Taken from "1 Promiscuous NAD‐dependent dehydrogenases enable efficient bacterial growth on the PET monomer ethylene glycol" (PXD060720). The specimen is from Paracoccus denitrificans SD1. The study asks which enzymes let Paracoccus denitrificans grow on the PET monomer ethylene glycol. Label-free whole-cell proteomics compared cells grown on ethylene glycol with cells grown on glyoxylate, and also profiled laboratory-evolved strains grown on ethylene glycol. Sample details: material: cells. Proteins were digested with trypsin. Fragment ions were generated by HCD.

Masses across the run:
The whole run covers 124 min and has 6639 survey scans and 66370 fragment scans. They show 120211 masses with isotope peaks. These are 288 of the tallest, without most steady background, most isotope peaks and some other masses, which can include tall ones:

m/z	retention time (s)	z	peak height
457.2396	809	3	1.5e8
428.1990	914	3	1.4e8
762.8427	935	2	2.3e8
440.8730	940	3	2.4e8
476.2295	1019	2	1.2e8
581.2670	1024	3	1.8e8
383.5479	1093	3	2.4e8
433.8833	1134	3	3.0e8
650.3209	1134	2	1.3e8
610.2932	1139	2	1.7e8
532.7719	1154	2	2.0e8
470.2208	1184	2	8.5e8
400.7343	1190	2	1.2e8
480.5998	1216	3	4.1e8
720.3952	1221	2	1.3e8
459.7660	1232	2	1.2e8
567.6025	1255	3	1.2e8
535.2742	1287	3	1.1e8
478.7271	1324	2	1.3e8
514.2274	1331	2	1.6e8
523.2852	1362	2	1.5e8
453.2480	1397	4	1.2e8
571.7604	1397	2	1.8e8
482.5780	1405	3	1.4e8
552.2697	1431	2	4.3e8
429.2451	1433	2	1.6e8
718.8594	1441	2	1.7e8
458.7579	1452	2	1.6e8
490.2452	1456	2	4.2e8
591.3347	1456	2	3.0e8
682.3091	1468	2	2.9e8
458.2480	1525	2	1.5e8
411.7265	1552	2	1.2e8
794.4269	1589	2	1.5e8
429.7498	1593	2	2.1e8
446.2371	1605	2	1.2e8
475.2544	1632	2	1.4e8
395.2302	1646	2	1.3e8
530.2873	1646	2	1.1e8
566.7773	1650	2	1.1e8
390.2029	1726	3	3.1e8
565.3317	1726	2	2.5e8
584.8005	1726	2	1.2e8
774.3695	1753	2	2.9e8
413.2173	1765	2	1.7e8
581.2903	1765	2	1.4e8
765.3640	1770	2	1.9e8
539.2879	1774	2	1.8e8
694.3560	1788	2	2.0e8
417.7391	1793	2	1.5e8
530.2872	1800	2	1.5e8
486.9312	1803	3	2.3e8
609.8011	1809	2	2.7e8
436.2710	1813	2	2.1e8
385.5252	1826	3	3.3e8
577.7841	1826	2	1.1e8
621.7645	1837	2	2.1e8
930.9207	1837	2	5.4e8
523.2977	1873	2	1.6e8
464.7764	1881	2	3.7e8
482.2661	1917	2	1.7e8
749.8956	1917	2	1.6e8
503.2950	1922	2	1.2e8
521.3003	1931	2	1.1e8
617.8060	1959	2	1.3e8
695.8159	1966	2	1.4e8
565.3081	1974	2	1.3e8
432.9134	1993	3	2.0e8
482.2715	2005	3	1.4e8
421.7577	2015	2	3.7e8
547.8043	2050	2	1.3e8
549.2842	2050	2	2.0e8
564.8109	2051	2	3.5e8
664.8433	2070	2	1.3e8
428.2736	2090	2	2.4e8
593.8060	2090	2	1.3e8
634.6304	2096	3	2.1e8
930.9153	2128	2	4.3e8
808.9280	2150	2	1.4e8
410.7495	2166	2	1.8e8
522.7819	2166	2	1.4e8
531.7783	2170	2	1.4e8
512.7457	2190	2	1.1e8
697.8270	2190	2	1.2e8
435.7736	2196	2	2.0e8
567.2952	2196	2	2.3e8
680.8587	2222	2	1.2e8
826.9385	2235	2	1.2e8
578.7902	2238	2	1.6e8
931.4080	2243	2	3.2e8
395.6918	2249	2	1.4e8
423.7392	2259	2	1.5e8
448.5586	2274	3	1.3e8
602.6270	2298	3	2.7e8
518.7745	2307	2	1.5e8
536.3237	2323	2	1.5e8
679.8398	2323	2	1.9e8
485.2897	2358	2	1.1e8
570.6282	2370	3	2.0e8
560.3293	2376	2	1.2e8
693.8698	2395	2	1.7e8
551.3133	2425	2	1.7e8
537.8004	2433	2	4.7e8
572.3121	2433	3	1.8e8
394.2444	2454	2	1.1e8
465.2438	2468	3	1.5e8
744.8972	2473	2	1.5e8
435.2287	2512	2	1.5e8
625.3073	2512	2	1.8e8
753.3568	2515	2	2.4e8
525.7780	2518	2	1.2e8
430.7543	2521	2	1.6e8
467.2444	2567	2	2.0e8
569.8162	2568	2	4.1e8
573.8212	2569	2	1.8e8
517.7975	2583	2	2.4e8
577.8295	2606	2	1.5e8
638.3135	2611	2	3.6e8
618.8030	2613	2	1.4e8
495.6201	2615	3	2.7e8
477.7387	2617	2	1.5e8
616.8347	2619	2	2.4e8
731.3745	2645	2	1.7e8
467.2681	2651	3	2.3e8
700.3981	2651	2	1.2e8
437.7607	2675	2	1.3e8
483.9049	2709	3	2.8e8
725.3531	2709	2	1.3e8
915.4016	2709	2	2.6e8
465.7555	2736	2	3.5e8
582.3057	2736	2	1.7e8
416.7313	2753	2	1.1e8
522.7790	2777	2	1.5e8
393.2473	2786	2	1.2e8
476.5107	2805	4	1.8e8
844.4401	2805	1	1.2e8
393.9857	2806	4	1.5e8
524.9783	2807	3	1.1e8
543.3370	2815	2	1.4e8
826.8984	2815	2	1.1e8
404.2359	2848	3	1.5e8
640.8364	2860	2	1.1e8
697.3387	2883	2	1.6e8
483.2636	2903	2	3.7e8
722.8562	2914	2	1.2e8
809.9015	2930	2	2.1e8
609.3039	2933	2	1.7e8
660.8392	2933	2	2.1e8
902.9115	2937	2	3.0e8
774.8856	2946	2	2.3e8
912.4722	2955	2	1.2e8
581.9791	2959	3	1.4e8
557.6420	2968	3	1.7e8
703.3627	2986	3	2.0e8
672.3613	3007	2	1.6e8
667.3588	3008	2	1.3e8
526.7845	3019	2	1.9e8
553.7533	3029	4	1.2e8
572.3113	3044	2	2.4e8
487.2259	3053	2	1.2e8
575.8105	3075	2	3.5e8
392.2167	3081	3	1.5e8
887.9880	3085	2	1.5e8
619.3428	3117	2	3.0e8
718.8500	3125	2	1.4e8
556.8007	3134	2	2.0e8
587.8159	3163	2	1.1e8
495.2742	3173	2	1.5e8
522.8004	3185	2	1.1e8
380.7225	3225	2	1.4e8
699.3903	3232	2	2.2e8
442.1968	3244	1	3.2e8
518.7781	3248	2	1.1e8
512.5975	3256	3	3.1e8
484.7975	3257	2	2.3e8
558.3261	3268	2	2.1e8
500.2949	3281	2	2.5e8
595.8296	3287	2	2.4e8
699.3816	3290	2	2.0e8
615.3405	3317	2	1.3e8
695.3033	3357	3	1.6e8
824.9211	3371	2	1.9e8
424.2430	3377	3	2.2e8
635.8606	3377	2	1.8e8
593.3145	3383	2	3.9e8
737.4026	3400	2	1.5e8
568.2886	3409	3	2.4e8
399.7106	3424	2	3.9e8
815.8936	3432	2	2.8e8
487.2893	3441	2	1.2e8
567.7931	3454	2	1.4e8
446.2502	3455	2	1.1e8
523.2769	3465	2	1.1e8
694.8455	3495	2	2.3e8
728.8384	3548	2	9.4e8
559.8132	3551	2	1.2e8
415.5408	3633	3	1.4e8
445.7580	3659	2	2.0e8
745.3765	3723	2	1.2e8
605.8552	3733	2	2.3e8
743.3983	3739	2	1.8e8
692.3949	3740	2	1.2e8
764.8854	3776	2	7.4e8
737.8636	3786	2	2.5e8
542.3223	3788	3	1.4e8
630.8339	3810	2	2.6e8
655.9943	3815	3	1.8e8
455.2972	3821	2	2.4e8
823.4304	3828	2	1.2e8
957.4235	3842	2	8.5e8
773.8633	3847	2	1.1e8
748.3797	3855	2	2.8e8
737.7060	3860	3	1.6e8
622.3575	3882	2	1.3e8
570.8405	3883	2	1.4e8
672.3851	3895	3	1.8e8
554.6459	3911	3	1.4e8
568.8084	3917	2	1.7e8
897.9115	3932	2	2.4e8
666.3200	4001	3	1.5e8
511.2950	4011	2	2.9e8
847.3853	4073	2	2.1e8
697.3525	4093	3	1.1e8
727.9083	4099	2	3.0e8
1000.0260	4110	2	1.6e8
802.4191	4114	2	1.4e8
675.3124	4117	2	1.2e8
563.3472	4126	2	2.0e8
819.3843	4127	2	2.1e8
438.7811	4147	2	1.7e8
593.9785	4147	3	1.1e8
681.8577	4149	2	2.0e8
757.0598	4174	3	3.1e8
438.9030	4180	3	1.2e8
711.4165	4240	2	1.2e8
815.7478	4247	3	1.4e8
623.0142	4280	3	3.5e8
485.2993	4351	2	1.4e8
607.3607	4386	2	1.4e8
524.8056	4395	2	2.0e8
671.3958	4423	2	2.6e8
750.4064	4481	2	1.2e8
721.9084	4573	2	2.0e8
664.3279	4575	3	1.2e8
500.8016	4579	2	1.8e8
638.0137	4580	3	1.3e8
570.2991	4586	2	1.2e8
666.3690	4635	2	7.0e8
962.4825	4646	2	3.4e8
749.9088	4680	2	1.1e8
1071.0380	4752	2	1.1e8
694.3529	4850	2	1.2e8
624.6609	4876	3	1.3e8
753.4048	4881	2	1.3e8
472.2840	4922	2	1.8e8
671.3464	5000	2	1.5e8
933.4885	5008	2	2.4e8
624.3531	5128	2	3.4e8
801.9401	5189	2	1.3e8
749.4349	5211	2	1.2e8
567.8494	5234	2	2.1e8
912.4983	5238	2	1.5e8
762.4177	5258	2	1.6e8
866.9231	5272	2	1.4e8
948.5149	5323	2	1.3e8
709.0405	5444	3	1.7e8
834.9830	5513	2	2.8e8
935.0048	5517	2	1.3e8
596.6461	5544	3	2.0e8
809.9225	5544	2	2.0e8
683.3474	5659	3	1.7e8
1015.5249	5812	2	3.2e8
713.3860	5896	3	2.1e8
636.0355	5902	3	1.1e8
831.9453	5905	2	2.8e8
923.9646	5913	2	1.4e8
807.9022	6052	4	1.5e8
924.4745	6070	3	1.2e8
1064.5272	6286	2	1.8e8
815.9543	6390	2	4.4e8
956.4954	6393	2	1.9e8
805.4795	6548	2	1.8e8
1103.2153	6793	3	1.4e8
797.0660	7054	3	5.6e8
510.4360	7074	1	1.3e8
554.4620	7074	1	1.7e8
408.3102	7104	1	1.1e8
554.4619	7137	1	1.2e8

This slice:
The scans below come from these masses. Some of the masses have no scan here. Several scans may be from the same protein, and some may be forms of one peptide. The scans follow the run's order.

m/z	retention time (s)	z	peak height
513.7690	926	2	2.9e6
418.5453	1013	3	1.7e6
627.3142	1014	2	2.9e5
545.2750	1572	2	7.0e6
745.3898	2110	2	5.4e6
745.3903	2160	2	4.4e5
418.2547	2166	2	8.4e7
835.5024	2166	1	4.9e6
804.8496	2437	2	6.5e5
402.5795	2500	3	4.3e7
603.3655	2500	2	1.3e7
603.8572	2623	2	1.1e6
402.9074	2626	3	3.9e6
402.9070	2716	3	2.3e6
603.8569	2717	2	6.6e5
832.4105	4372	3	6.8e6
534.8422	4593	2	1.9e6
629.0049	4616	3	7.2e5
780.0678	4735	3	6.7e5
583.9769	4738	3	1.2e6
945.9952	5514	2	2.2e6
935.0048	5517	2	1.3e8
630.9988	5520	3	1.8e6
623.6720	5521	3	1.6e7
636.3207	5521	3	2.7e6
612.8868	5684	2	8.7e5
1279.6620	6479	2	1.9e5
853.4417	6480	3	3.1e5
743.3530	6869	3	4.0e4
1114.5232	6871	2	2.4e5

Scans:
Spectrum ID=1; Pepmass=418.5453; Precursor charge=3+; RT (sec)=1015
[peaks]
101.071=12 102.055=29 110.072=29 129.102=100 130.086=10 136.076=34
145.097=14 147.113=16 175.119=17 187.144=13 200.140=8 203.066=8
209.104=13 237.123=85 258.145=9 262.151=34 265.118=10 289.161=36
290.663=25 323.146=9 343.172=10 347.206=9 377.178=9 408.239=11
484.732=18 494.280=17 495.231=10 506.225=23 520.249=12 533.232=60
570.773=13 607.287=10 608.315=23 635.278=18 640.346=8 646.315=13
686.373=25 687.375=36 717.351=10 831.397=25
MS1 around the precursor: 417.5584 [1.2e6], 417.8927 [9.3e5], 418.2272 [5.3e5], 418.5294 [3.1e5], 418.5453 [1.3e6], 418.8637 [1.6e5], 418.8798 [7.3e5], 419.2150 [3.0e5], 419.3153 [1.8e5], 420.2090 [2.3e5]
Fragment assignments: 533.232 -> y5; 289.161 -> y3; 102.055 -> imm. E; 110.072 -> imm. H; 831.397 -> y8; 608.315 -> b6; 484.732 -> y9^2; 175.119 -> y1; 187.144 -> a2; 646.315 -> y6; 570.773 -> y11^2; 520.249 -> y10^2; 717.351 -> y7; 323.146 -> int. AHN
Peptide candidates:
1) LTAHNALDEGGR, probability 99%
Protein: C4-dicarboxylate transport sensor protein DctB (Pden_2963, A1B6A3)

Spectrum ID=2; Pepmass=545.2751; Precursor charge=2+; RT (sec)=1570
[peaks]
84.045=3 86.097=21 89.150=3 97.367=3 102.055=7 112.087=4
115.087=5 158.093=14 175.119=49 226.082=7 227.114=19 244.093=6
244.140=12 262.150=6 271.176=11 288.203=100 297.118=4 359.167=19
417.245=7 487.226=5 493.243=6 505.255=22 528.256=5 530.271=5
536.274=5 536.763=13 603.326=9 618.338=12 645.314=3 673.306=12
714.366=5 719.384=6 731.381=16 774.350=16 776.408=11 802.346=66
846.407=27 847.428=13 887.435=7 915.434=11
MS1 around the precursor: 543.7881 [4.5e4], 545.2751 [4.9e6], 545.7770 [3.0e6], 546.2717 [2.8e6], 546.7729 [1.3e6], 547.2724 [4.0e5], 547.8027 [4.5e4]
Fragment assignments: 288.203 -> y2; 802.346 -> b6; 175.119 -> y1; 846.407 -> y6; 86.097 -> imm. L/I; 359.167 -> b3; 227.114 -> b2-NH3; 774.350 -> a6; 731.381 -> y5; 158.093 -> y1-NH3; 536.763 -> prec-NH3^2; 673.306 -> b5; 244.140 -> b2; 271.176 -> y2-NH3; 915.434 -> b7; 603.326 -> y4; 417.245 -> y3; 887.435 -> a7; 102.055 -> imm. E; 493.243 -> y7-NH3^2; 244.093 -> int. DQ; 536.274 -> prec-H2O^2; 487.226 -> b4; 112.087 -> imm. R-NH3; 84.045 -> imm. E-H2O; 645.314 -> a5
Peptide candidates:
1) SRDQWEIR, probability 99%
Protein: Small ribosomal subunit protein uS10 (rpsJ, A1B026)

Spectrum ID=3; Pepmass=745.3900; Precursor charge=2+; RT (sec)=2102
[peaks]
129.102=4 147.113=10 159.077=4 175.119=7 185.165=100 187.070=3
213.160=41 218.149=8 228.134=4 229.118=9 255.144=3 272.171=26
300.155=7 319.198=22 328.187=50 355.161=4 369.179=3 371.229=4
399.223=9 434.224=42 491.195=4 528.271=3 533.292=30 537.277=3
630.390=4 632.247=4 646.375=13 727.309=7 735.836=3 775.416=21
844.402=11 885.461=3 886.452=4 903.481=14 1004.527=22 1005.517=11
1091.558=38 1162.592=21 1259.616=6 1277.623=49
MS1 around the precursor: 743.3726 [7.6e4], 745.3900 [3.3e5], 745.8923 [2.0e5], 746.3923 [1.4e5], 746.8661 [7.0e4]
Fragment assignments: 185.165 -> a2; 328.187 -> b3; 1277.623 -> y12; 434.224 -> y4; 213.160 -> b2; 1091.558 -> y10; 533.292 -> y5; 1004.527 -> y9; 319.198 -> y3; 775.416 -> y7; 1162.592 -> y11; 903.481 -> y8; 646.375 -> y6; 844.402 -> b8; 147.113 -> y1; 399.223 -> b4; 229.118 -> int. LD; 218.149 -> y2; 300.155 -> int. LDA; 1259.616 -> y12-H2O; 886.452 -> y8-NH3; 129.102 -> y1-H2O; 371.229 -> a4; 159.077 -> int. AS; 537.277 -> y10-H2O^2; 885.461 -> y8-H2O; 187.070 -> int. DA
Peptide candidates:
1) VLDASTQEIVN[Deamidated]TAK, probability 99%
Protein: Small ribosomal subunit protein uS10 (rpsJ, A1B026)

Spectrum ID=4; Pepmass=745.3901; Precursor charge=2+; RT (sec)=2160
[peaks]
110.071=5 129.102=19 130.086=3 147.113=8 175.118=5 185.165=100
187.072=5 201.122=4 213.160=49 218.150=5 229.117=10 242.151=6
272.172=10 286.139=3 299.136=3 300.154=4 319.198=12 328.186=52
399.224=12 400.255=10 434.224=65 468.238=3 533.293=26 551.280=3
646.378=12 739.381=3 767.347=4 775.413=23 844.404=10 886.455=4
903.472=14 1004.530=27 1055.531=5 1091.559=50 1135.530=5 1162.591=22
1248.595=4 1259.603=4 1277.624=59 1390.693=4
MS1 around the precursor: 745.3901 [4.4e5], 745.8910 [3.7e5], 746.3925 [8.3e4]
Same precursor as scan 3. The peaks in common include that scan's y5, y6, y7, y8, y9, y10, y11 and y12.
Fragment assignments: 185.165 -> a2; 434.224 -> y4; 1277.624 -> y12; 328.186 -> b3; 1091.559 -> y10; 213.160 -> b2; 1004.530 -> y9; 533.293 -> y5; 775.413 -> y7; 1162.591 -> y11; 129.102 -> y1-H2O; 903.472 -> y8; 646.378 -> y6; 319.198 -> y3; 399.224 -> b4; 844.404 -> b8; 229.117 -> int. LD; 147.113 -> y1; 218.150 -> y2; 187.072 -> int. DA; 886.455 -> y8-NH3; 300.154 -> int. LDA; 1259.603 -> y12-H2O; 201.122 -> y2-NH3; 1390.693 -> y13; 130.086 -> y1-NH3
Peptide candidates:
1) VLDASTQEIVN[Deamidated]TAK, probability 99%
Protein: Small ribosomal subunit protein uS10 (rpsJ, A1B026)

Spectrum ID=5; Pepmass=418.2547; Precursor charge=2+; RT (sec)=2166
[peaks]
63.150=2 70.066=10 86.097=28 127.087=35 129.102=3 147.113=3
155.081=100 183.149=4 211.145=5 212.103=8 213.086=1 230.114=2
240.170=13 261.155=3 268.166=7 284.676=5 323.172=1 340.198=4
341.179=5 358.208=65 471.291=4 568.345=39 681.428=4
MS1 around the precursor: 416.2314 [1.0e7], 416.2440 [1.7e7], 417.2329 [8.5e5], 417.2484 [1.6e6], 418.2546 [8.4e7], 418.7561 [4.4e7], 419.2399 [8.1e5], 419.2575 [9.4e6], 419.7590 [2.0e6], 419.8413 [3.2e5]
Fragment assignments: 155.081 -> b2; 358.208 -> y3; 568.345 -> y5; 127.087 -> a2; 86.097 -> imm. L/I; 240.170 -> a3; 70.066 -> imm. P; 212.103 -> int. PN; 268.166 -> b3; 341.179 -> y3-NH3; 211.145 -> int. PI; 284.676 -> y5^2; 183.149 -> int. PI-CO; 340.198 -> y3-H2O; 681.428 -> y6; 471.291 -> y4; 261.155 -> y2; 147.113 -> y1; 129.102 -> y1-H2O
Peptide candidates:
1) GPIPLPNK, probability 99%
Protein: Small ribosomal subunit protein uS10 (rpsJ, A1B026)

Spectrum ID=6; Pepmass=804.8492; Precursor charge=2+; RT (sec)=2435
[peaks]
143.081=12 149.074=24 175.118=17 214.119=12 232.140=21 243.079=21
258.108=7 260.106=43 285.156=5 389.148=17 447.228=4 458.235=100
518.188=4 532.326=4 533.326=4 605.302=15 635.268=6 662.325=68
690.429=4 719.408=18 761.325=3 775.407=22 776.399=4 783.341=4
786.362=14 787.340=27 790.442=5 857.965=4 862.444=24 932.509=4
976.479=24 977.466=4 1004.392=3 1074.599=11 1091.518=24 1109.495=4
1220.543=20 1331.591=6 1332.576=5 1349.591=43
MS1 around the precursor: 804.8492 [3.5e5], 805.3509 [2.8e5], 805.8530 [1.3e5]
Fragment assignments: 458.235 -> y4; 662.325 -> y6; 260.106 -> b2; 1349.591 -> y12; 862.444 -> y8; 976.479 -> y9; 1091.518 -> y10; 775.407 -> y7; 232.140 -> y2; 243.079 -> b2-NH3; 1220.543 -> y11; 175.118 -> y1; 389.148 -> b3; 605.302 -> y5; 258.108 -> int. QE; 1331.591 -> y12-H2O; 1332.576 -> y12-NH3; 518.188 -> b4; 1004.392 -> b9
Peptide candidates:
1) MQEEDNSIGFPEGR, probability 99%
Protein: C4-dicarboxylate transport sensor protein DctB (Pden_2963, A1B6A3)

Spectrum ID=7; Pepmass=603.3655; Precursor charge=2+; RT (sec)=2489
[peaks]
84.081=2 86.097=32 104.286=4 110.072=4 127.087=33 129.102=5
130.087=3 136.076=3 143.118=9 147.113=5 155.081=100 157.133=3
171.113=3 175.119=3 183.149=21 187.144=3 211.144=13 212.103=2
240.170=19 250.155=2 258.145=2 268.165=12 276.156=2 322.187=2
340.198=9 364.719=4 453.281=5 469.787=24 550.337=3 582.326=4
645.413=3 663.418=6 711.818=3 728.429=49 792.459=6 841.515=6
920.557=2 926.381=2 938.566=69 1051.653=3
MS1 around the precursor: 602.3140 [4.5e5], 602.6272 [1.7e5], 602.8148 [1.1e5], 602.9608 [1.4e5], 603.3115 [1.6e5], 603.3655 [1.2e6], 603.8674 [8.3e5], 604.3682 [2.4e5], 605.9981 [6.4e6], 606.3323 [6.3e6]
Relative to scan 5, the neutral mass is about 370.22 Da heavier. The peaks in common include scan 5's b2, b3 and y1. Moved by the same mass, divided by the ion's charge: that scan's y3 to 728.429 (y6 here), y4 to 841.515 (y7 here), y5 to 938.566 (y8 here), y5^2 to 469.787 (y8^2 here), y6 to 1051.653 (y9 here).
Fragment assignments: 155.081 -> b2; 938.566 -> y8; 728.429 -> y6; 127.087 -> a2; 86.097 -> imm. L/I; 469.787 -> y8^2; 183.149 -> int. PI-CO; 240.170 -> a3; 211.144 -> int. PI; 268.165 -> b3; 340.198 -> int. PNK; 663.418 -> int. PLPNKI; 841.515 -> y7; 129.102 -> y1-H2O; 453.281 -> int. LPNK; 147.113 -> y1; 364.719 -> y6^2; 582.326 -> int. PNKIE; 550.337 -> int. PLPNK; 1051.653 -> y9; 130.087 -> y1-NH3; 84.081 -> imm. K-NH3; 212.103 -> int. PN; 250.155 -> b3-H2O; 258.145 -> y2-H2O; 276.156 -> y2; 920.557 -> y8-H2O
Peptide candidates:
1) GPIPLPNKIEK, probability 99%
Protein: Small ribosomal subunit protein uS10 (rpsJ, A1B026)

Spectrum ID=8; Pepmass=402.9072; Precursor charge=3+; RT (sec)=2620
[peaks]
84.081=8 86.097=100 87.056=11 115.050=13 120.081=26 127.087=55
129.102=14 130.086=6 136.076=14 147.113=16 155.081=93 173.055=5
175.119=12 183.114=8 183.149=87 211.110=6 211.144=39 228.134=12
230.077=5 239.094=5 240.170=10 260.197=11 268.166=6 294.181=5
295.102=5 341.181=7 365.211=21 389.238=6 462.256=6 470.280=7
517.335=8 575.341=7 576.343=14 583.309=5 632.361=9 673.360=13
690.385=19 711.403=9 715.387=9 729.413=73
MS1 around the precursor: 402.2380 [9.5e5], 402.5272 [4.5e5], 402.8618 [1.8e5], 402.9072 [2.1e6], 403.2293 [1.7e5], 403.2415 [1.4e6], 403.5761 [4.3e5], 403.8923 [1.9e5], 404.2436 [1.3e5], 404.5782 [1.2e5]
Compared with scan 7, the neutral mass is about 0.98 Da heavier. Recurring here: scan 7's b2, b3 and y1. Shifted by that mass, divided by the ion's charge: that scan's y6 to 729.413, y8^2 to 470.280.
Fragment assignments: 86.097 -> imm. L/I; 155.081 -> b2; 183.149 -> int. PI-CO; 729.413 -> y6; 127.087 -> a2; 211.144 -> int. PI; 690.385 -> b7; 147.113 -> y1; 129.102 -> y1-H2O; 673.360 -> b7-NH3; 240.170 -> a3; 632.361 -> y5; 711.403 -> y6-H2O; 84.081 -> imm. K-NH3; 517.335 -> y4; 341.181 -> int. PN[Deamidated]K; 470.280 -> y8^2; 130.086 -> y1-NH3; 268.166 -> b3; 389.238 -> y3; 583.309 -> int. PN[Deamidated]KIE
Peptide candidates:
1) GPIPLPN[Deamidated]KIEK, probability 98%
Protein: Small ribosomal subunit protein uS10 (rpsJ, A1B026)

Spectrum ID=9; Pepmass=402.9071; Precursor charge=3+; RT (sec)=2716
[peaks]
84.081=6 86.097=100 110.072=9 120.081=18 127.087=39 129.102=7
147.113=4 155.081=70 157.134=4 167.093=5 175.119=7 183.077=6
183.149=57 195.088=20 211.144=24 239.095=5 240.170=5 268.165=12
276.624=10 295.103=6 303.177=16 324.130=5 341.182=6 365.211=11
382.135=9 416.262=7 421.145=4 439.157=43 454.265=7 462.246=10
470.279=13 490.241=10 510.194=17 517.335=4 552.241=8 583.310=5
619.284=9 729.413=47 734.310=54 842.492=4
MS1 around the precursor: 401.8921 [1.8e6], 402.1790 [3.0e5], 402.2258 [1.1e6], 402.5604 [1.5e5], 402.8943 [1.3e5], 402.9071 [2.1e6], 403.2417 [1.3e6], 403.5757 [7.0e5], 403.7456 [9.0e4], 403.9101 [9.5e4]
Same precursor as scan 8, but 2 min later. The peaks in common include scan 8's b2, b3, y1, y4, y6 and y8^2.
Fragment assignments: 86.097 -> imm. L/I; 155.081 -> b2; 183.149 -> int. PI-CO; 729.413 -> y6; 127.087 -> a2; 211.144 -> int. PI; 470.279 -> y8^2; 268.165 -> b3; 454.265 -> int. LPN[Deamidated]K; 129.102 -> y1-H2O; 341.182 -> int. PN[Deamidated]K; 84.081 -> imm. K-NH3; 240.170 -> a3; 583.310 -> int. PN[Deamidated]KIE; 842.492 -> y7; 147.113 -> y1; 517.335 -> y4
Peptide candidates:
1) GPIPLPN[Deamidated]KIEK, probability 95%
Protein: Small ribosomal subunit protein uS10 (rpsJ, A1B026)

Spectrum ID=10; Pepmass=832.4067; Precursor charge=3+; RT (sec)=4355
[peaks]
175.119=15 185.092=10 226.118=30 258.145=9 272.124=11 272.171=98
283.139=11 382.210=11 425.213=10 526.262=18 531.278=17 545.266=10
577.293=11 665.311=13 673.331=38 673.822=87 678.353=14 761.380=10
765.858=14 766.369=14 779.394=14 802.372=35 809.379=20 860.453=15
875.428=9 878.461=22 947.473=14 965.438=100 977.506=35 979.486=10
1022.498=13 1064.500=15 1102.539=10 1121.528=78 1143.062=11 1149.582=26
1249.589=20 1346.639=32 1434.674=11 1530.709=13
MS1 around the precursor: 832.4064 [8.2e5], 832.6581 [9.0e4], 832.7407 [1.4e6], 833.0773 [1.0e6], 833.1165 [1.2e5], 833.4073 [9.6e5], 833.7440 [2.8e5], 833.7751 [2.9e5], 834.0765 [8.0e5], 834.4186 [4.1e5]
Fragment assignments: 965.438 -> y7; 673.822 -> y11^2; 1121.528 -> y9; 673.331 -> y5; 802.372 -> y6; 1346.639 -> y11; 226.118 -> int. PQ; 1149.582 -> b11; 878.461 -> b8; 809.379 -> y14^2; 1249.589 -> y10; 526.262 -> y4; 531.278 -> b5; 1064.500 -> y8; 175.119 -> y1; 860.453 -> b8-H2O; 678.353 -> b6; 947.473 -> b9-H2O; 765.858 -> y13^2; 779.394 -> b7; 665.311 -> y11-NH3^2; 1530.709 -> y13; 283.139 -> int. PQG; 272.124 -> int. SPS; 382.210 -> int. PQGV; 425.213 -> y3; 185.092 -> int. SP; 761.380 -> b7-H2O
Peptide candidates:
1) SKDTVFTVSPSPQGVYEFTYSR, probability 99%
Protein: C4-dicarboxylate transport sensor protein DctB (Pden_2963, A1B6A3)

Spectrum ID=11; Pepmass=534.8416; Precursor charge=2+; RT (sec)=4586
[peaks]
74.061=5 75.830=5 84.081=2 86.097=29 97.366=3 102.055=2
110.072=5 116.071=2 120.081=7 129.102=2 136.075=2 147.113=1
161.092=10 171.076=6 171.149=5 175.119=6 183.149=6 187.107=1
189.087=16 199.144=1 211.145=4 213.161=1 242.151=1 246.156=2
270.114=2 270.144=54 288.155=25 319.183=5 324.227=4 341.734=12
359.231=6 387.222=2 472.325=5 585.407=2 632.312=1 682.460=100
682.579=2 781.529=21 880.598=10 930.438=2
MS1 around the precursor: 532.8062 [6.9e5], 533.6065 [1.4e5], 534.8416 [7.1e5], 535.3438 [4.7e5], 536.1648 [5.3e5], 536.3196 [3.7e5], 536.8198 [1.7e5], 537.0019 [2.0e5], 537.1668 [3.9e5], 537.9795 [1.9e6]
Fragment assignments: 682.460 -> y6; 270.144 -> b3-H2O; 86.097 -> imm. L/I; 288.155 -> b3; 781.529 -> y7; 189.087 -> b2; 341.734 -> y6^2; 161.092 -> a2; 880.598 -> y8; 359.231 -> a4; 175.119 -> y1; 183.149 -> int. PL-CO; 171.076 -> b2-H2O; 171.149 -> int. VV-CO; 472.325 -> y4; 74.061 -> a1; 211.145 -> int. PL; 324.227 -> int. PLL; 585.407 -> y5; 387.222 -> b4; 246.156 -> y2; 199.144 -> int. VV; 187.107 -> int. SV
Peptide candidates:
1) TSVVPLLLAR, probability 99%
Protein: C4-dicarboxylate transport sensor protein DctB (Pden_2963, A1B6A3)

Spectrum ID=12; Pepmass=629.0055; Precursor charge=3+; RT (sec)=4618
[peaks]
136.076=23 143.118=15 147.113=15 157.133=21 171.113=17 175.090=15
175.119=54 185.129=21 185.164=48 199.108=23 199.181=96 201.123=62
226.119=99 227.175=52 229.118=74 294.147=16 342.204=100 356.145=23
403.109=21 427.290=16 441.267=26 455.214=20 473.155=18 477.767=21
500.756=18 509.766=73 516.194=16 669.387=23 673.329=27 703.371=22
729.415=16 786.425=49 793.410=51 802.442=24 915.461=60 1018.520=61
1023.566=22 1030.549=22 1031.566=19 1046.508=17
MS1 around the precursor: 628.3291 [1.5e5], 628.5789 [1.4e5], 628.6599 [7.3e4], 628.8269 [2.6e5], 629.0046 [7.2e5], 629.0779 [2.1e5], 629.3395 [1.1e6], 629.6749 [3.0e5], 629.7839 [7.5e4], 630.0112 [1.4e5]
Fragment assignments: 342.204 -> b3; 199.181 -> a2; 509.766 -> y9^2; 1018.520 -> y9; 227.175 -> b2; 793.410 -> y7; 441.267 -> int. LDIV; 669.387 -> b6; 477.767 -> y9-CH4SO^2; 500.756 -> y9-H2O^2; 294.147 -> y2; 729.415 -> y7-CH4SO; 147.113 -> y1
Peptide candidates:
1) LLDIVDPTPQTVDALM[Oxidation]K, probability 90%
Protein: Small ribosomal subunit protein uS10 (rpsJ, A1B026)

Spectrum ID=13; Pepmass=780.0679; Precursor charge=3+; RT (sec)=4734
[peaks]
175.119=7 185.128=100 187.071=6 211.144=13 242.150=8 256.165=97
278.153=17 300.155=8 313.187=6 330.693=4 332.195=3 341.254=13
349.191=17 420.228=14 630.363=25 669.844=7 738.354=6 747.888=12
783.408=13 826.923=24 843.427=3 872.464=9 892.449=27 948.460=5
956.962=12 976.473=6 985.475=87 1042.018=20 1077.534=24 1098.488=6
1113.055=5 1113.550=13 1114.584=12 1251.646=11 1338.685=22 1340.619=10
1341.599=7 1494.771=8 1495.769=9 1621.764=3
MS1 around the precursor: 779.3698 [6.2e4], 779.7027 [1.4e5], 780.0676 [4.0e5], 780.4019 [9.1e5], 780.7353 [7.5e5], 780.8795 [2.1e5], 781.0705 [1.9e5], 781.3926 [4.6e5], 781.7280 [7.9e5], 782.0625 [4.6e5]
Fragment assignments: 185.128 -> b2; 256.165 -> b3; 985.475 -> y19^2; 892.449 -> y17^2; 630.363 -> y6; 826.923 -> y16^2; 1077.534 -> y21^2; 1338.685 -> y12; 1042.018 -> y20^2; 278.153 -> y2; 349.191 -> y3; 420.228 -> y4; 1113.550 -> y22^2 M+1; 783.408 -> y15^2; 211.144 -> int. PL; 1114.584 -> y10; 747.888 -> y14^2; 956.962 -> y18^2; 1251.646 -> y11; 1495.769 -> y14 M+1; 872.464 -> y8; 1494.771 -> y14; 300.155 -> int. LGE; 242.150 -> int. ALG; 669.844 -> y12^2; 187.071 -> int. GE; 313.187 -> int. AALG; 976.473 -> y19-H2O^2; 1113.055 -> y22^2; 948.460 -> y18-NH3^2
Peptide candidates:
1) LAALGEMSAGVSHELNQPLAAMK, probability 99%
Protein: C4-dicarboxylate transport sensor protein DctB (Pden_2963, A1B6A3)

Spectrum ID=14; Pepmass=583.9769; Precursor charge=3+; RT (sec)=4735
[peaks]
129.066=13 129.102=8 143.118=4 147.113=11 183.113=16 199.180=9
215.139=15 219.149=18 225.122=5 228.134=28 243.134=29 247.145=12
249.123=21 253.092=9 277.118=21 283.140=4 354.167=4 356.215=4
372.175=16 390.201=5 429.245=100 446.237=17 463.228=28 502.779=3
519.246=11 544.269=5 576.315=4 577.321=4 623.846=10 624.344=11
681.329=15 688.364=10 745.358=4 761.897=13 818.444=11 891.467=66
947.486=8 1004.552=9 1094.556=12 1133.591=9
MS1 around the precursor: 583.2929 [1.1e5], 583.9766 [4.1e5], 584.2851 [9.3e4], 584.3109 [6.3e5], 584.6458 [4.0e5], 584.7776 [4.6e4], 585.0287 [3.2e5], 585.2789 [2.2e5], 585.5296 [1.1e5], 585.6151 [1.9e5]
Fragment assignments: 429.245 -> y4; 891.467 -> y8; 243.134 -> int. EL; 463.228 -> int. PLHD; 228.134 -> b3; 249.123 -> int. FE-CO; 277.118 -> int. FE; 219.149 -> int. VF-CO; 446.237 -> y8^2; 372.175 -> int. ELE; 681.329 -> y6; 215.139 -> int. EL-CO; 761.897 -> y13^2; 129.066 -> b2; 247.145 -> int. VF; 624.344 -> y11^2 M+1; 147.113 -> y1; 519.246 -> int. FELE; 688.364 -> y12^2; 623.846 -> y11^2; 1004.552 -> y9; 1133.591 -> y10; 253.092 -> int. HD; 129.102 -> y1-H2O; 390.201 -> int. FEL; 544.269 -> y5; 225.122 -> int. EL-H2O; 356.215 -> int. LEL; 354.167 -> int. ELE-H2O; 283.140 -> int. PGQ; 502.779 -> y9^2
Peptide candidates:
1) GAVFELELPLHDPGQK, probability 99%
Protein: C4-dicarboxylate transport sensor protein DctB (Pden_2963, A1B6A3)

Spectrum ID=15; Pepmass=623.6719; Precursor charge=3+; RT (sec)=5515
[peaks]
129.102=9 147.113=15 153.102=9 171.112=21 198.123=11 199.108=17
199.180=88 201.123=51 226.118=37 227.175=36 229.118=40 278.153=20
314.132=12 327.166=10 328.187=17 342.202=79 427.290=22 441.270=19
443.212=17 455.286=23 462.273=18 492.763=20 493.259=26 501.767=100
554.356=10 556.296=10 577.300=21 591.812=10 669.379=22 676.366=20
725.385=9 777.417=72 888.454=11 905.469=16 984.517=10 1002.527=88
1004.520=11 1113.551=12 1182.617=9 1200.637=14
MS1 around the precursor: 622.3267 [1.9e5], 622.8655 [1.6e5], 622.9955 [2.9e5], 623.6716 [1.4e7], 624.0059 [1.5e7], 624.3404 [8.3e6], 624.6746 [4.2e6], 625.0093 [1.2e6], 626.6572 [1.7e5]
Relative to scan 12, this peptide measures about 16.00 Da lighter. Recurring here: scan 12's b2, b3, b6 and y1. Shifted by that mass, divided by the ion's charge: scan 12's y2 to 278.153, y7 to 777.417, y9 to 1002.527, y9^2 to 501.767.
Fragment assignments: 501.767 -> y9^2; 199.180 -> a2; 1002.527 -> y9; 342.202 -> b3; 777.417 -> y7; 201.123 -> int. TV; 229.118 -> int. LD; 226.118 -> int. PQ; 227.175 -> b2; 493.259 -> y9-NH3^2; 455.286 -> b4; 669.379 -> b6; 427.290 -> a4; 577.300 -> y5; 171.112 -> int. PT-CO; 278.153 -> y2; 492.763 -> y9-H2O^2; 676.366 -> y6; 441.270 -> int. LDIV; 462.273 -> y4; 199.108 -> int. PT; 328.187 -> int. DIV; 443.212 -> int. DIVD; 905.469 -> y8; 147.113 -> y1; 1200.637 -> y11; 314.132 -> int. DPT; 888.454 -> y8-NH3; 198.123 -> int. PQ-CO; 984.517 -> y9-H2O; 327.166 -> int. TPQ; 554.356 -> b5; 591.812 -> y11-H2O^2; 129.102 -> y1-H2O; 1182.617 -> y11-H2O
Peptide candidates:
1) LLDIVDPTPQTVDALMK, probability 99%
Protein: Small ribosomal subunit protein uS10 (rpsJ, A1B026)

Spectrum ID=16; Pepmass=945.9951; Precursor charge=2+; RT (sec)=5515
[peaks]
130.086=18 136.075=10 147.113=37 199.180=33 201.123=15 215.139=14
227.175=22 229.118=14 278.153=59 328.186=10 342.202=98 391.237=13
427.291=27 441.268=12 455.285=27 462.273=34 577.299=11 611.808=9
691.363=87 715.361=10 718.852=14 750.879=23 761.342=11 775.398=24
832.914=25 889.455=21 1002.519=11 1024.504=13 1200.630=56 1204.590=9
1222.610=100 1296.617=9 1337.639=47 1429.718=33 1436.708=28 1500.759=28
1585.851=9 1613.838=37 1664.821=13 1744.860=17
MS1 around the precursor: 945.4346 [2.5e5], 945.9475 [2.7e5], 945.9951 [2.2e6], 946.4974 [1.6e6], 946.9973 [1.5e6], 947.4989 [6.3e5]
Relative to scan 15, the neutral mass is about 21.98 Da heavier. Recurring here: scan 15's b2, b3, b4, y1, y2 and y4. Moved by the same mass: that scan's y9 to 1024.504, y11 to 1222.610.
Fragment assignments: 1222.610 -> y11; 342.202 -> b3; 278.153 -> y2; 1337.639 -> y12; 147.113 -> y1; 1613.838 -> b15; 462.273 -> y4; 1429.718 -> b13; 199.180 -> a2; 1500.759 -> b14; 1436.708 -> y13; 455.285 -> b4; 427.291 -> a4; 832.914 -> y15^2; 775.398 -> y14^2; 227.175 -> b2; 889.455 -> y16^2; 130.086 -> y1-NH3; 201.123 -> int. TV; 229.118 -> int. LD; 718.852 -> y13^2; 1664.821 -> y15; 1024.504 -> y9; 391.237 -> y3; 441.268 -> int. LDIV; 328.186 -> int. DIV; 1585.851 -> a15; 1204.590 -> y11-H2O; 611.808 -> y11^2
Peptide candidates:
1) LLDIVDPTPQTVDALMK with a sodium ion in place of a proton (+21.982 Da); the site is not settled, probability 90%
Protein: Small ribosomal subunit protein uS10 (rpsJ, A1B026)

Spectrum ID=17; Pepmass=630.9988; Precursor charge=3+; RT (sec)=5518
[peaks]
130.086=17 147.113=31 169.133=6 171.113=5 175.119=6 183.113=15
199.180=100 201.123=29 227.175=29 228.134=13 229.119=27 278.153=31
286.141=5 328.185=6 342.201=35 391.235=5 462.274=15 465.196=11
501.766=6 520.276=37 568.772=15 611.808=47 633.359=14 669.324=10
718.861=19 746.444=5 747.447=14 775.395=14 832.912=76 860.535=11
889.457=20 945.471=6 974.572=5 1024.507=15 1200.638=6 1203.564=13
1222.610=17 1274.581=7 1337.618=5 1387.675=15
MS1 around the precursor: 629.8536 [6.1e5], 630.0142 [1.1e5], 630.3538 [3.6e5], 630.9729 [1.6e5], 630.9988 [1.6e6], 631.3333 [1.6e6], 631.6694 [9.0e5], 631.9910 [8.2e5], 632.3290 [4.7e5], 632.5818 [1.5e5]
The same neutral mass as scan 16, in a different charge state and at about the same time. A modification may sit on another residue here, which would move the fragments between the two sites. The peaks in common include scan 16's y1, y2, y3, y4, y12, y13^2, y14^2 and y15^2.
Fragment assignments: 199.180 -> a2; 832.912 -> y15^2; 342.201 -> b3; 147.113 -> y1; 278.153 -> y2; 227.175 -> b2; 201.123 -> int. TV; 229.119 -> int. LD; 889.457 -> b8; 718.861 -> y13^2; 130.086 -> y1-NH3; 183.113 -> int. TV-H2O; 462.274 -> y4; 775.395 -> y14^2; 465.196 -> int. DIVD[Cation:Na]; 669.324 -> y12^2; 1200.638 -> y11; 501.766 -> y9^2; 328.185 -> int. DIV; 391.235 -> y3; 286.141 -> int. VDA; 1337.618 -> y12
Peptide candidates:
1) LLDIVDPTPQTVDALMK plus a sodium ion in place of a proton (+21.982 Da), site not determined, probability 90%
Protein: Small ribosomal subunit protein uS10 (rpsJ, A1B026)

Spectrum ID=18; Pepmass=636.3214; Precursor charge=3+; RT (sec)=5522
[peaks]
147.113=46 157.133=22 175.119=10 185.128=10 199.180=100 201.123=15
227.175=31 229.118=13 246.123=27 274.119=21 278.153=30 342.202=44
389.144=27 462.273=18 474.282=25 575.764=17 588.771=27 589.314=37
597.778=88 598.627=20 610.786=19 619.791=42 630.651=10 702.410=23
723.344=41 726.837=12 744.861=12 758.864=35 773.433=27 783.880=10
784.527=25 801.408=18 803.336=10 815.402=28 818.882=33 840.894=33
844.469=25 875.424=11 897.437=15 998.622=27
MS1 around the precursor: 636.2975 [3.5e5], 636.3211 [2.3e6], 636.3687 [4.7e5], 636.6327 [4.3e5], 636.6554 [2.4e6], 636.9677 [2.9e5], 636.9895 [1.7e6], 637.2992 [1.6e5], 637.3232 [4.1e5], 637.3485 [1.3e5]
Fragment assignments: 199.180 -> a2; 147.113 -> y1; 342.202 -> b3; 840.894 -> y15^2; 227.175 -> b2; 278.153 -> y2; 598.627 -> y16^3; 462.273 -> y4; 897.437 -> y16^2; 726.837 -> y13^2; 630.651 -> prec-NH3^3
Peptide candidates:
1) LLDIVDPTPQTVDALMK, carrying a calcium ion in place of two protons (+37.947 Da) at an undetermined site, probability 40%
Protein: Small ribosomal subunit protein uS10 (rpsJ, A1B026), if the peptide is right

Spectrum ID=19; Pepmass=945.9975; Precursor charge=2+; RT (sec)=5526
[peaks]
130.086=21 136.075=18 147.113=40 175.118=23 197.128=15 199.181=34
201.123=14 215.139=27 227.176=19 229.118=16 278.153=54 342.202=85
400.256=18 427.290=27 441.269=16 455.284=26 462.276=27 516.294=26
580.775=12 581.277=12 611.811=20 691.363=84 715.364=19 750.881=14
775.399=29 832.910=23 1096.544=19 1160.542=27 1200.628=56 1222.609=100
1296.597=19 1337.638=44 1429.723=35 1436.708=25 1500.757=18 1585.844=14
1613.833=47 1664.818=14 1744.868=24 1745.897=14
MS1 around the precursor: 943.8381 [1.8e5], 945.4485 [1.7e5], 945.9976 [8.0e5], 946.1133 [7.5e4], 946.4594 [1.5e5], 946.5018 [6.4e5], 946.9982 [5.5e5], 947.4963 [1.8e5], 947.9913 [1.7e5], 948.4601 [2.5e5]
The same precursor as scan 16 and at about the same time. Recurring here: that scan's y4, y11, y11^2, y12, y13, y14^2, y15 and y15^2.
Fragment assignments: 1222.609 -> y11; 342.202 -> b3; 278.153 -> y2; 1613.833 -> b15; 1337.638 -> y12; 147.113 -> y1; 1429.723 -> b13; 199.181 -> a2; 775.399 -> y14^2; 462.276 -> y4; 427.290 -> a4; 455.284 -> b4; 1436.708 -> y13; 1744.868 -> b16; 832.910 -> y15^2; 130.086 -> y1-NH3; 611.811 -> y11^2; 227.176 -> b2; 1500.757 -> b14; 229.118 -> int. LD; 441.269 -> int. LDIV; 1664.818 -> y15; 1585.844 -> a15; 201.123 -> int. TV; 581.277 -> y5-H2O
Peptide candidates:
1) LLDIVDPTPQTVDALMK with a sodium ion in place of a proton (+21.982 Da); the site is not settled, probability 90%
Protein: Small ribosomal subunit protein uS10 (rpsJ, A1B026)

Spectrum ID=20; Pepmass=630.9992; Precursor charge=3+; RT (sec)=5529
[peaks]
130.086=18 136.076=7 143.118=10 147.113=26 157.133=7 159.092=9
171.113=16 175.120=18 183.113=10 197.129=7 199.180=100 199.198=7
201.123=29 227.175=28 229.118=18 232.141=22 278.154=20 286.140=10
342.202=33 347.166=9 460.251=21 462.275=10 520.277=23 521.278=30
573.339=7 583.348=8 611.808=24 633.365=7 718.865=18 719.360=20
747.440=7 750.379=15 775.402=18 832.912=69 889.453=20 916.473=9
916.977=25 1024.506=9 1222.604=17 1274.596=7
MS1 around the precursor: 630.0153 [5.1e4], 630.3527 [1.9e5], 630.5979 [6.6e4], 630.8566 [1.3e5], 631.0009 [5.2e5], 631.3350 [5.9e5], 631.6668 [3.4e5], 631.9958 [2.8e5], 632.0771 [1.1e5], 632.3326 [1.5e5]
The same neutral mass as scan 16, at another charge and at about the same time. Recurring here: scan 16's y2, y4, y9, y11, y11^2, y14^2, y15^2 and y16^2.
Fragment assignments: 199.180 -> a2; 832.912 -> y15^2; 342.202 -> b3; 201.123 -> int. TV; 227.175 -> b2; 147.113 -> y1; 611.808 -> y11^2; 889.453 -> y16^2; 278.154 -> y2; 229.118 -> int. LD; 130.086 -> y1-NH3; 775.402 -> y14^2; 1222.604 -> y11; 462.275 -> y4; 183.113 -> int. TV-H2O; 1024.506 -> y9
Peptide candidates:
1) LLDIVDPTPQTVDALMK and a sodium ion in place of a proton (+21.982 Da), position not fixed by the fragments, probability 90%
Protein: Small ribosomal subunit protein uS10 (rpsJ, A1B026)

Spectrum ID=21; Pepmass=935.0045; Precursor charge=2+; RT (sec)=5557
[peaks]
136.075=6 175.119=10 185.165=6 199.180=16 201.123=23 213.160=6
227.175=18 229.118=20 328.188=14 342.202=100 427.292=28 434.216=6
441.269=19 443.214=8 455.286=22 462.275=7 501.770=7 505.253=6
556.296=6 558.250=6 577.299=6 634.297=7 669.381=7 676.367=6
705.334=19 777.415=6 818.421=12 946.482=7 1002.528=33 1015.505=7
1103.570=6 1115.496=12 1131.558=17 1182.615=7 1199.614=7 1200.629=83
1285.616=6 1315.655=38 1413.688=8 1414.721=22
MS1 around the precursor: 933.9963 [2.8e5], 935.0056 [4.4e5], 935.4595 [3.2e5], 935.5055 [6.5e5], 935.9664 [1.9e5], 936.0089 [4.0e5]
The same neutral mass as scan 15, at another charge. The peaks in common include scan 15's b6, y4, y5, y6, y7, y9, y9^2 and y11.
Fragment assignments: 342.202 -> b3; 1200.629 -> y11; 1315.655 -> y12; 1002.528 -> y9; 427.292 -> a4; 201.123 -> int. TV; 1414.721 -> y13; 455.286 -> b4; 229.118 -> int. LD; 441.269 -> int. LDIV; 227.175 -> b2; 199.180 -> a2; 328.188 -> int. DIV; 443.214 -> int. DIVD; 462.275 -> y4; 501.770 -> y9^2; 1182.615 -> y11-H2O; 669.381 -> b6; 676.367 -> y6; 185.165 -> int. IV-CO; 213.160 -> int. IV; 777.415 -> y7; 1103.570 -> y10; 577.299 -> y5
Peptide candidates:
1) LLDIVDPTPQTVDALMK, probability 99%
Protein: Small ribosomal subunit protein uS10 (rpsJ, A1B026)

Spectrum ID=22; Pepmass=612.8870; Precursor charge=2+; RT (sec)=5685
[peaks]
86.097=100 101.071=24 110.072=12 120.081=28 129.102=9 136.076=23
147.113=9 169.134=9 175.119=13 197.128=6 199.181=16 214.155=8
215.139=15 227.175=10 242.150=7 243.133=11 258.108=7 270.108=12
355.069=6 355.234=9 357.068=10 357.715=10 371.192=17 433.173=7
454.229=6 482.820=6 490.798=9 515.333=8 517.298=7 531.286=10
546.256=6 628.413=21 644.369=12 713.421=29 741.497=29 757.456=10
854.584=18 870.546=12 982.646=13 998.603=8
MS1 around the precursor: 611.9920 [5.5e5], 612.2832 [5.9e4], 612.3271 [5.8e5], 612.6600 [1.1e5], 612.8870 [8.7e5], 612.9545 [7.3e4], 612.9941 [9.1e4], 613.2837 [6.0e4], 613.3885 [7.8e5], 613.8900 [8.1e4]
Fragment assignments: 86.097 -> imm. L/I; 741.497 -> y6; 101.071 -> imm. Q; 628.413 -> y5; 854.584 -> y7; 371.192 -> b3; 199.181 -> int. II-CO; 215.139 -> a2; 175.119 -> y1; 982.646 -> y8; 243.133 -> b2; 227.175 -> int. II; 355.234 -> int. QII; 214.155 -> int. QI-CO; 515.333 -> y4; 242.150 -> int. QI; 258.108 -> int. EQ
Peptide candidates:
1) LEQIIINLLR, probability 98%
Protein: C4-dicarboxylate transport sensor protein DctB (Pden_2963, A1B6A3)

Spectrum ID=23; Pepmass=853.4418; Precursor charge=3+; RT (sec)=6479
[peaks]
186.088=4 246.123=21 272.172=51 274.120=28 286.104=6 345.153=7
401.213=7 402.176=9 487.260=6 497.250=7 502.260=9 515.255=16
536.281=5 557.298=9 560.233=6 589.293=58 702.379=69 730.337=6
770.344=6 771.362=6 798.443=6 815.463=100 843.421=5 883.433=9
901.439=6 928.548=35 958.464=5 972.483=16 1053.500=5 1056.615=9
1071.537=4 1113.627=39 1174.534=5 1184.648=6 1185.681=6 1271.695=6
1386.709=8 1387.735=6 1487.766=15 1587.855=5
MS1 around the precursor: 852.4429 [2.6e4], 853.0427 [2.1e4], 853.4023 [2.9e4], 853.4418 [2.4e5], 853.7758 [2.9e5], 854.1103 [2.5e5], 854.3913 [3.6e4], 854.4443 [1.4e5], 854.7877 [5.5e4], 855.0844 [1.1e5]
Fragment assignments: 815.463 -> y7; 702.379 -> y6; 589.293 -> y5; 272.172 -> y2; 1113.627 -> y10; 928.548 -> y8; 274.120 -> b2; 246.123 -> a2; 972.483 -> b10; 515.255 -> b5; 1487.766 -> y14; 883.433 -> b9-H2O; 502.260 -> y4; 1056.615 -> y9; 402.176 -> b4; 1386.709 -> y13; 345.153 -> b3; 497.250 -> b5-H2O; 401.213 -> y3; 770.344 -> b8-H2O; 1184.648 -> y11; 901.439 -> b9; 798.443 -> y7-NH3; 1271.695 -> y12; 1071.537 -> b11; 186.088 -> int. GQ
Peptide candidates:
1) SWAGISDAIAVTDSAGQIILSTEPR, probability 99%
Protein: C4-dicarboxylate transport sensor protein DctB (Pden_2963, A1B6A3)

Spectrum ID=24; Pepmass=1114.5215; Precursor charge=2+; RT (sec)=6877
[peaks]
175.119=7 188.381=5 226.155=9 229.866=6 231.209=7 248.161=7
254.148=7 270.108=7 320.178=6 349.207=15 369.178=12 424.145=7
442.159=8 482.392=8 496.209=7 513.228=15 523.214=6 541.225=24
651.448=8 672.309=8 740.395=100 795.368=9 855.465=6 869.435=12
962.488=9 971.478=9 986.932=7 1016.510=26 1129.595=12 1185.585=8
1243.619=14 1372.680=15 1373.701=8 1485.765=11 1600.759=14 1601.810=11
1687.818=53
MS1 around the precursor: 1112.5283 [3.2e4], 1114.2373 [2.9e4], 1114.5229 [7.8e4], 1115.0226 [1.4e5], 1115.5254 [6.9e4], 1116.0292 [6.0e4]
Fragment assignments: 740.395 -> y6; 1687.818 -> y14; 1016.510 -> y8; 541.225 -> b6; 349.207 -> y3; 513.228 -> a6; 1372.680 -> y11; 1243.619 -> y10; 869.435 -> y7; 1129.595 -> y9; 1485.765 -> y12; 962.488 -> y17-NH3^2; 442.159 -> b5; 424.145 -> b5-H2O; 254.148 -> int. PGV; 270.108 -> int. N[Deamidated]GP; 248.161 -> y2; 523.214 -> b6-H2O
Peptide candidates:
1) DN[Deamidated]GPGVSDLENLFEPFFTTK, probability 90%
Protein: C4-dicarboxylate transport sensor protein DctB (Pden_2963, A1B6A3)

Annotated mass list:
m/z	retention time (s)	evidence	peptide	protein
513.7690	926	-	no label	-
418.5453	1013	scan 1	LTAHNALDEGGR	C4-dicarboxylate transport sensor protein DctB (A1B6A3)
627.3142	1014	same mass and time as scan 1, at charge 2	LTAHNALDEGGR	C4-dicarboxylate transport sensor protein DctB (A1B6A3)
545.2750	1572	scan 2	SRDQWEIR	rpsJ
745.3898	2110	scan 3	VLDASTQEIVN[Deamidated]TAK	rpsJ
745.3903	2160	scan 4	VLDASTQEIVN[Deamidated]TAK	rpsJ
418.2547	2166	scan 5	GPIPLPNK	rpsJ
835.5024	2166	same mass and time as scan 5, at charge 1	GPIPLPNK	rpsJ
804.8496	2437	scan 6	MQEEDNSIGFPEGR	C4-dicarboxylate transport sensor protein DctB (A1B6A3)
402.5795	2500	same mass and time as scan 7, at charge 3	GPIPLPNKIEK	rpsJ
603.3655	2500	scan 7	GPIPLPNKIEK	rpsJ
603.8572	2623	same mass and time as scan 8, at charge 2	GPIPLPN[Deamidated]KIEK	rpsJ
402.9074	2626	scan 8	GPIPLPN[Deamidated]KIEK	rpsJ
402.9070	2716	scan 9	GPIPLPN[Deamidated]KIEK	rpsJ
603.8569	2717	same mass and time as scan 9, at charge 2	GPIPLPN[Deamidated]KIEK	rpsJ
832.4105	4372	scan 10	SKDTVFTVSPSPQGVYEFTYSR	C4-dicarboxylate transport sensor protein DctB (A1B6A3)
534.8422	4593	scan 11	TSVVPLLLAR	C4-dicarboxylate transport sensor protein DctB (A1B6A3)
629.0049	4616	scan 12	LLDIVDPTPQTVDALM[Oxidation]K	rpsJ
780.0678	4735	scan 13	LAALGEMSAGVSHELNQPLAAMK	C4-dicarboxylate transport sensor protein DctB (A1B6A3)
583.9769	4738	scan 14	GAVFELELPLHDPGQK	C4-dicarboxylate transport sensor protein DctB (A1B6A3)
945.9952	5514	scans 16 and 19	LLDIVDPTPQTVDALMK, carrying a sodium ion in place of a proton (+21.982 Da) at an undetermined site	rpsJ
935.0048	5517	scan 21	LLDIVDPTPQTVDALMK	rpsJ
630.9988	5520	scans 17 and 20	LLDIVDPTPQTVDALMK with a sodium ion in place of a proton (+21.982 Da); the site is not settled	rpsJ
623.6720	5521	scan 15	LLDIVDPTPQTVDALMK	rpsJ
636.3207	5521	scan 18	LLDIVDPTPQTVDALMK plus a calcium ion in place of two protons (+37.947 Da), site not determined (only a guess)	rpsJ, if the peptide is right
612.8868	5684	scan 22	LEQIIINLLR	C4-dicarboxylate transport sensor protein DctB (A1B6A3)
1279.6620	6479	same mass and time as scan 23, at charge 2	SWAGISDAIAVTDSAGQIILSTEPR	C4-dicarboxylate transport sensor protein DctB (A1B6A3)
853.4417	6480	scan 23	SWAGISDAIAVTDSAGQIILSTEPR	C4-dicarboxylate transport sensor protein DctB (A1B6A3)
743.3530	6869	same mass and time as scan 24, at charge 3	DN[Deamidated]GPGVSDLENLFEPFFTTK	C4-dicarboxylate transport sensor protein DctB (A1B6A3)
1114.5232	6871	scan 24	DN[Deamidated]GPGVSDLENLFEPFFTTK	C4-dicarboxylate transport sensor protein DctB (A1B6A3)

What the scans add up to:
- Scans 1, 6, 10, 11, 13, 14, 22, 23 and 24: 9 peptides of C4-dicarboxylate transport sensor protein DctB (Pden_2963, A1B6A3). These scans cover residues 1-14, 75-84, 150-171, 195-219, 363-385, 480-489, 519-538 and 562-589 of its 597 residues.
- Scans 2, 3, 4, 5, 7, 8, 9, 12, 15, 16, 17, 19, 20 and 21: 5 peptides of Small ribosomal subunit protein uS10 (rpsJ, A1B026). These scans cover residues 17-30, 38-48, 61-68 and 73-89 of its 102 residues. Scan 18 may belong here too.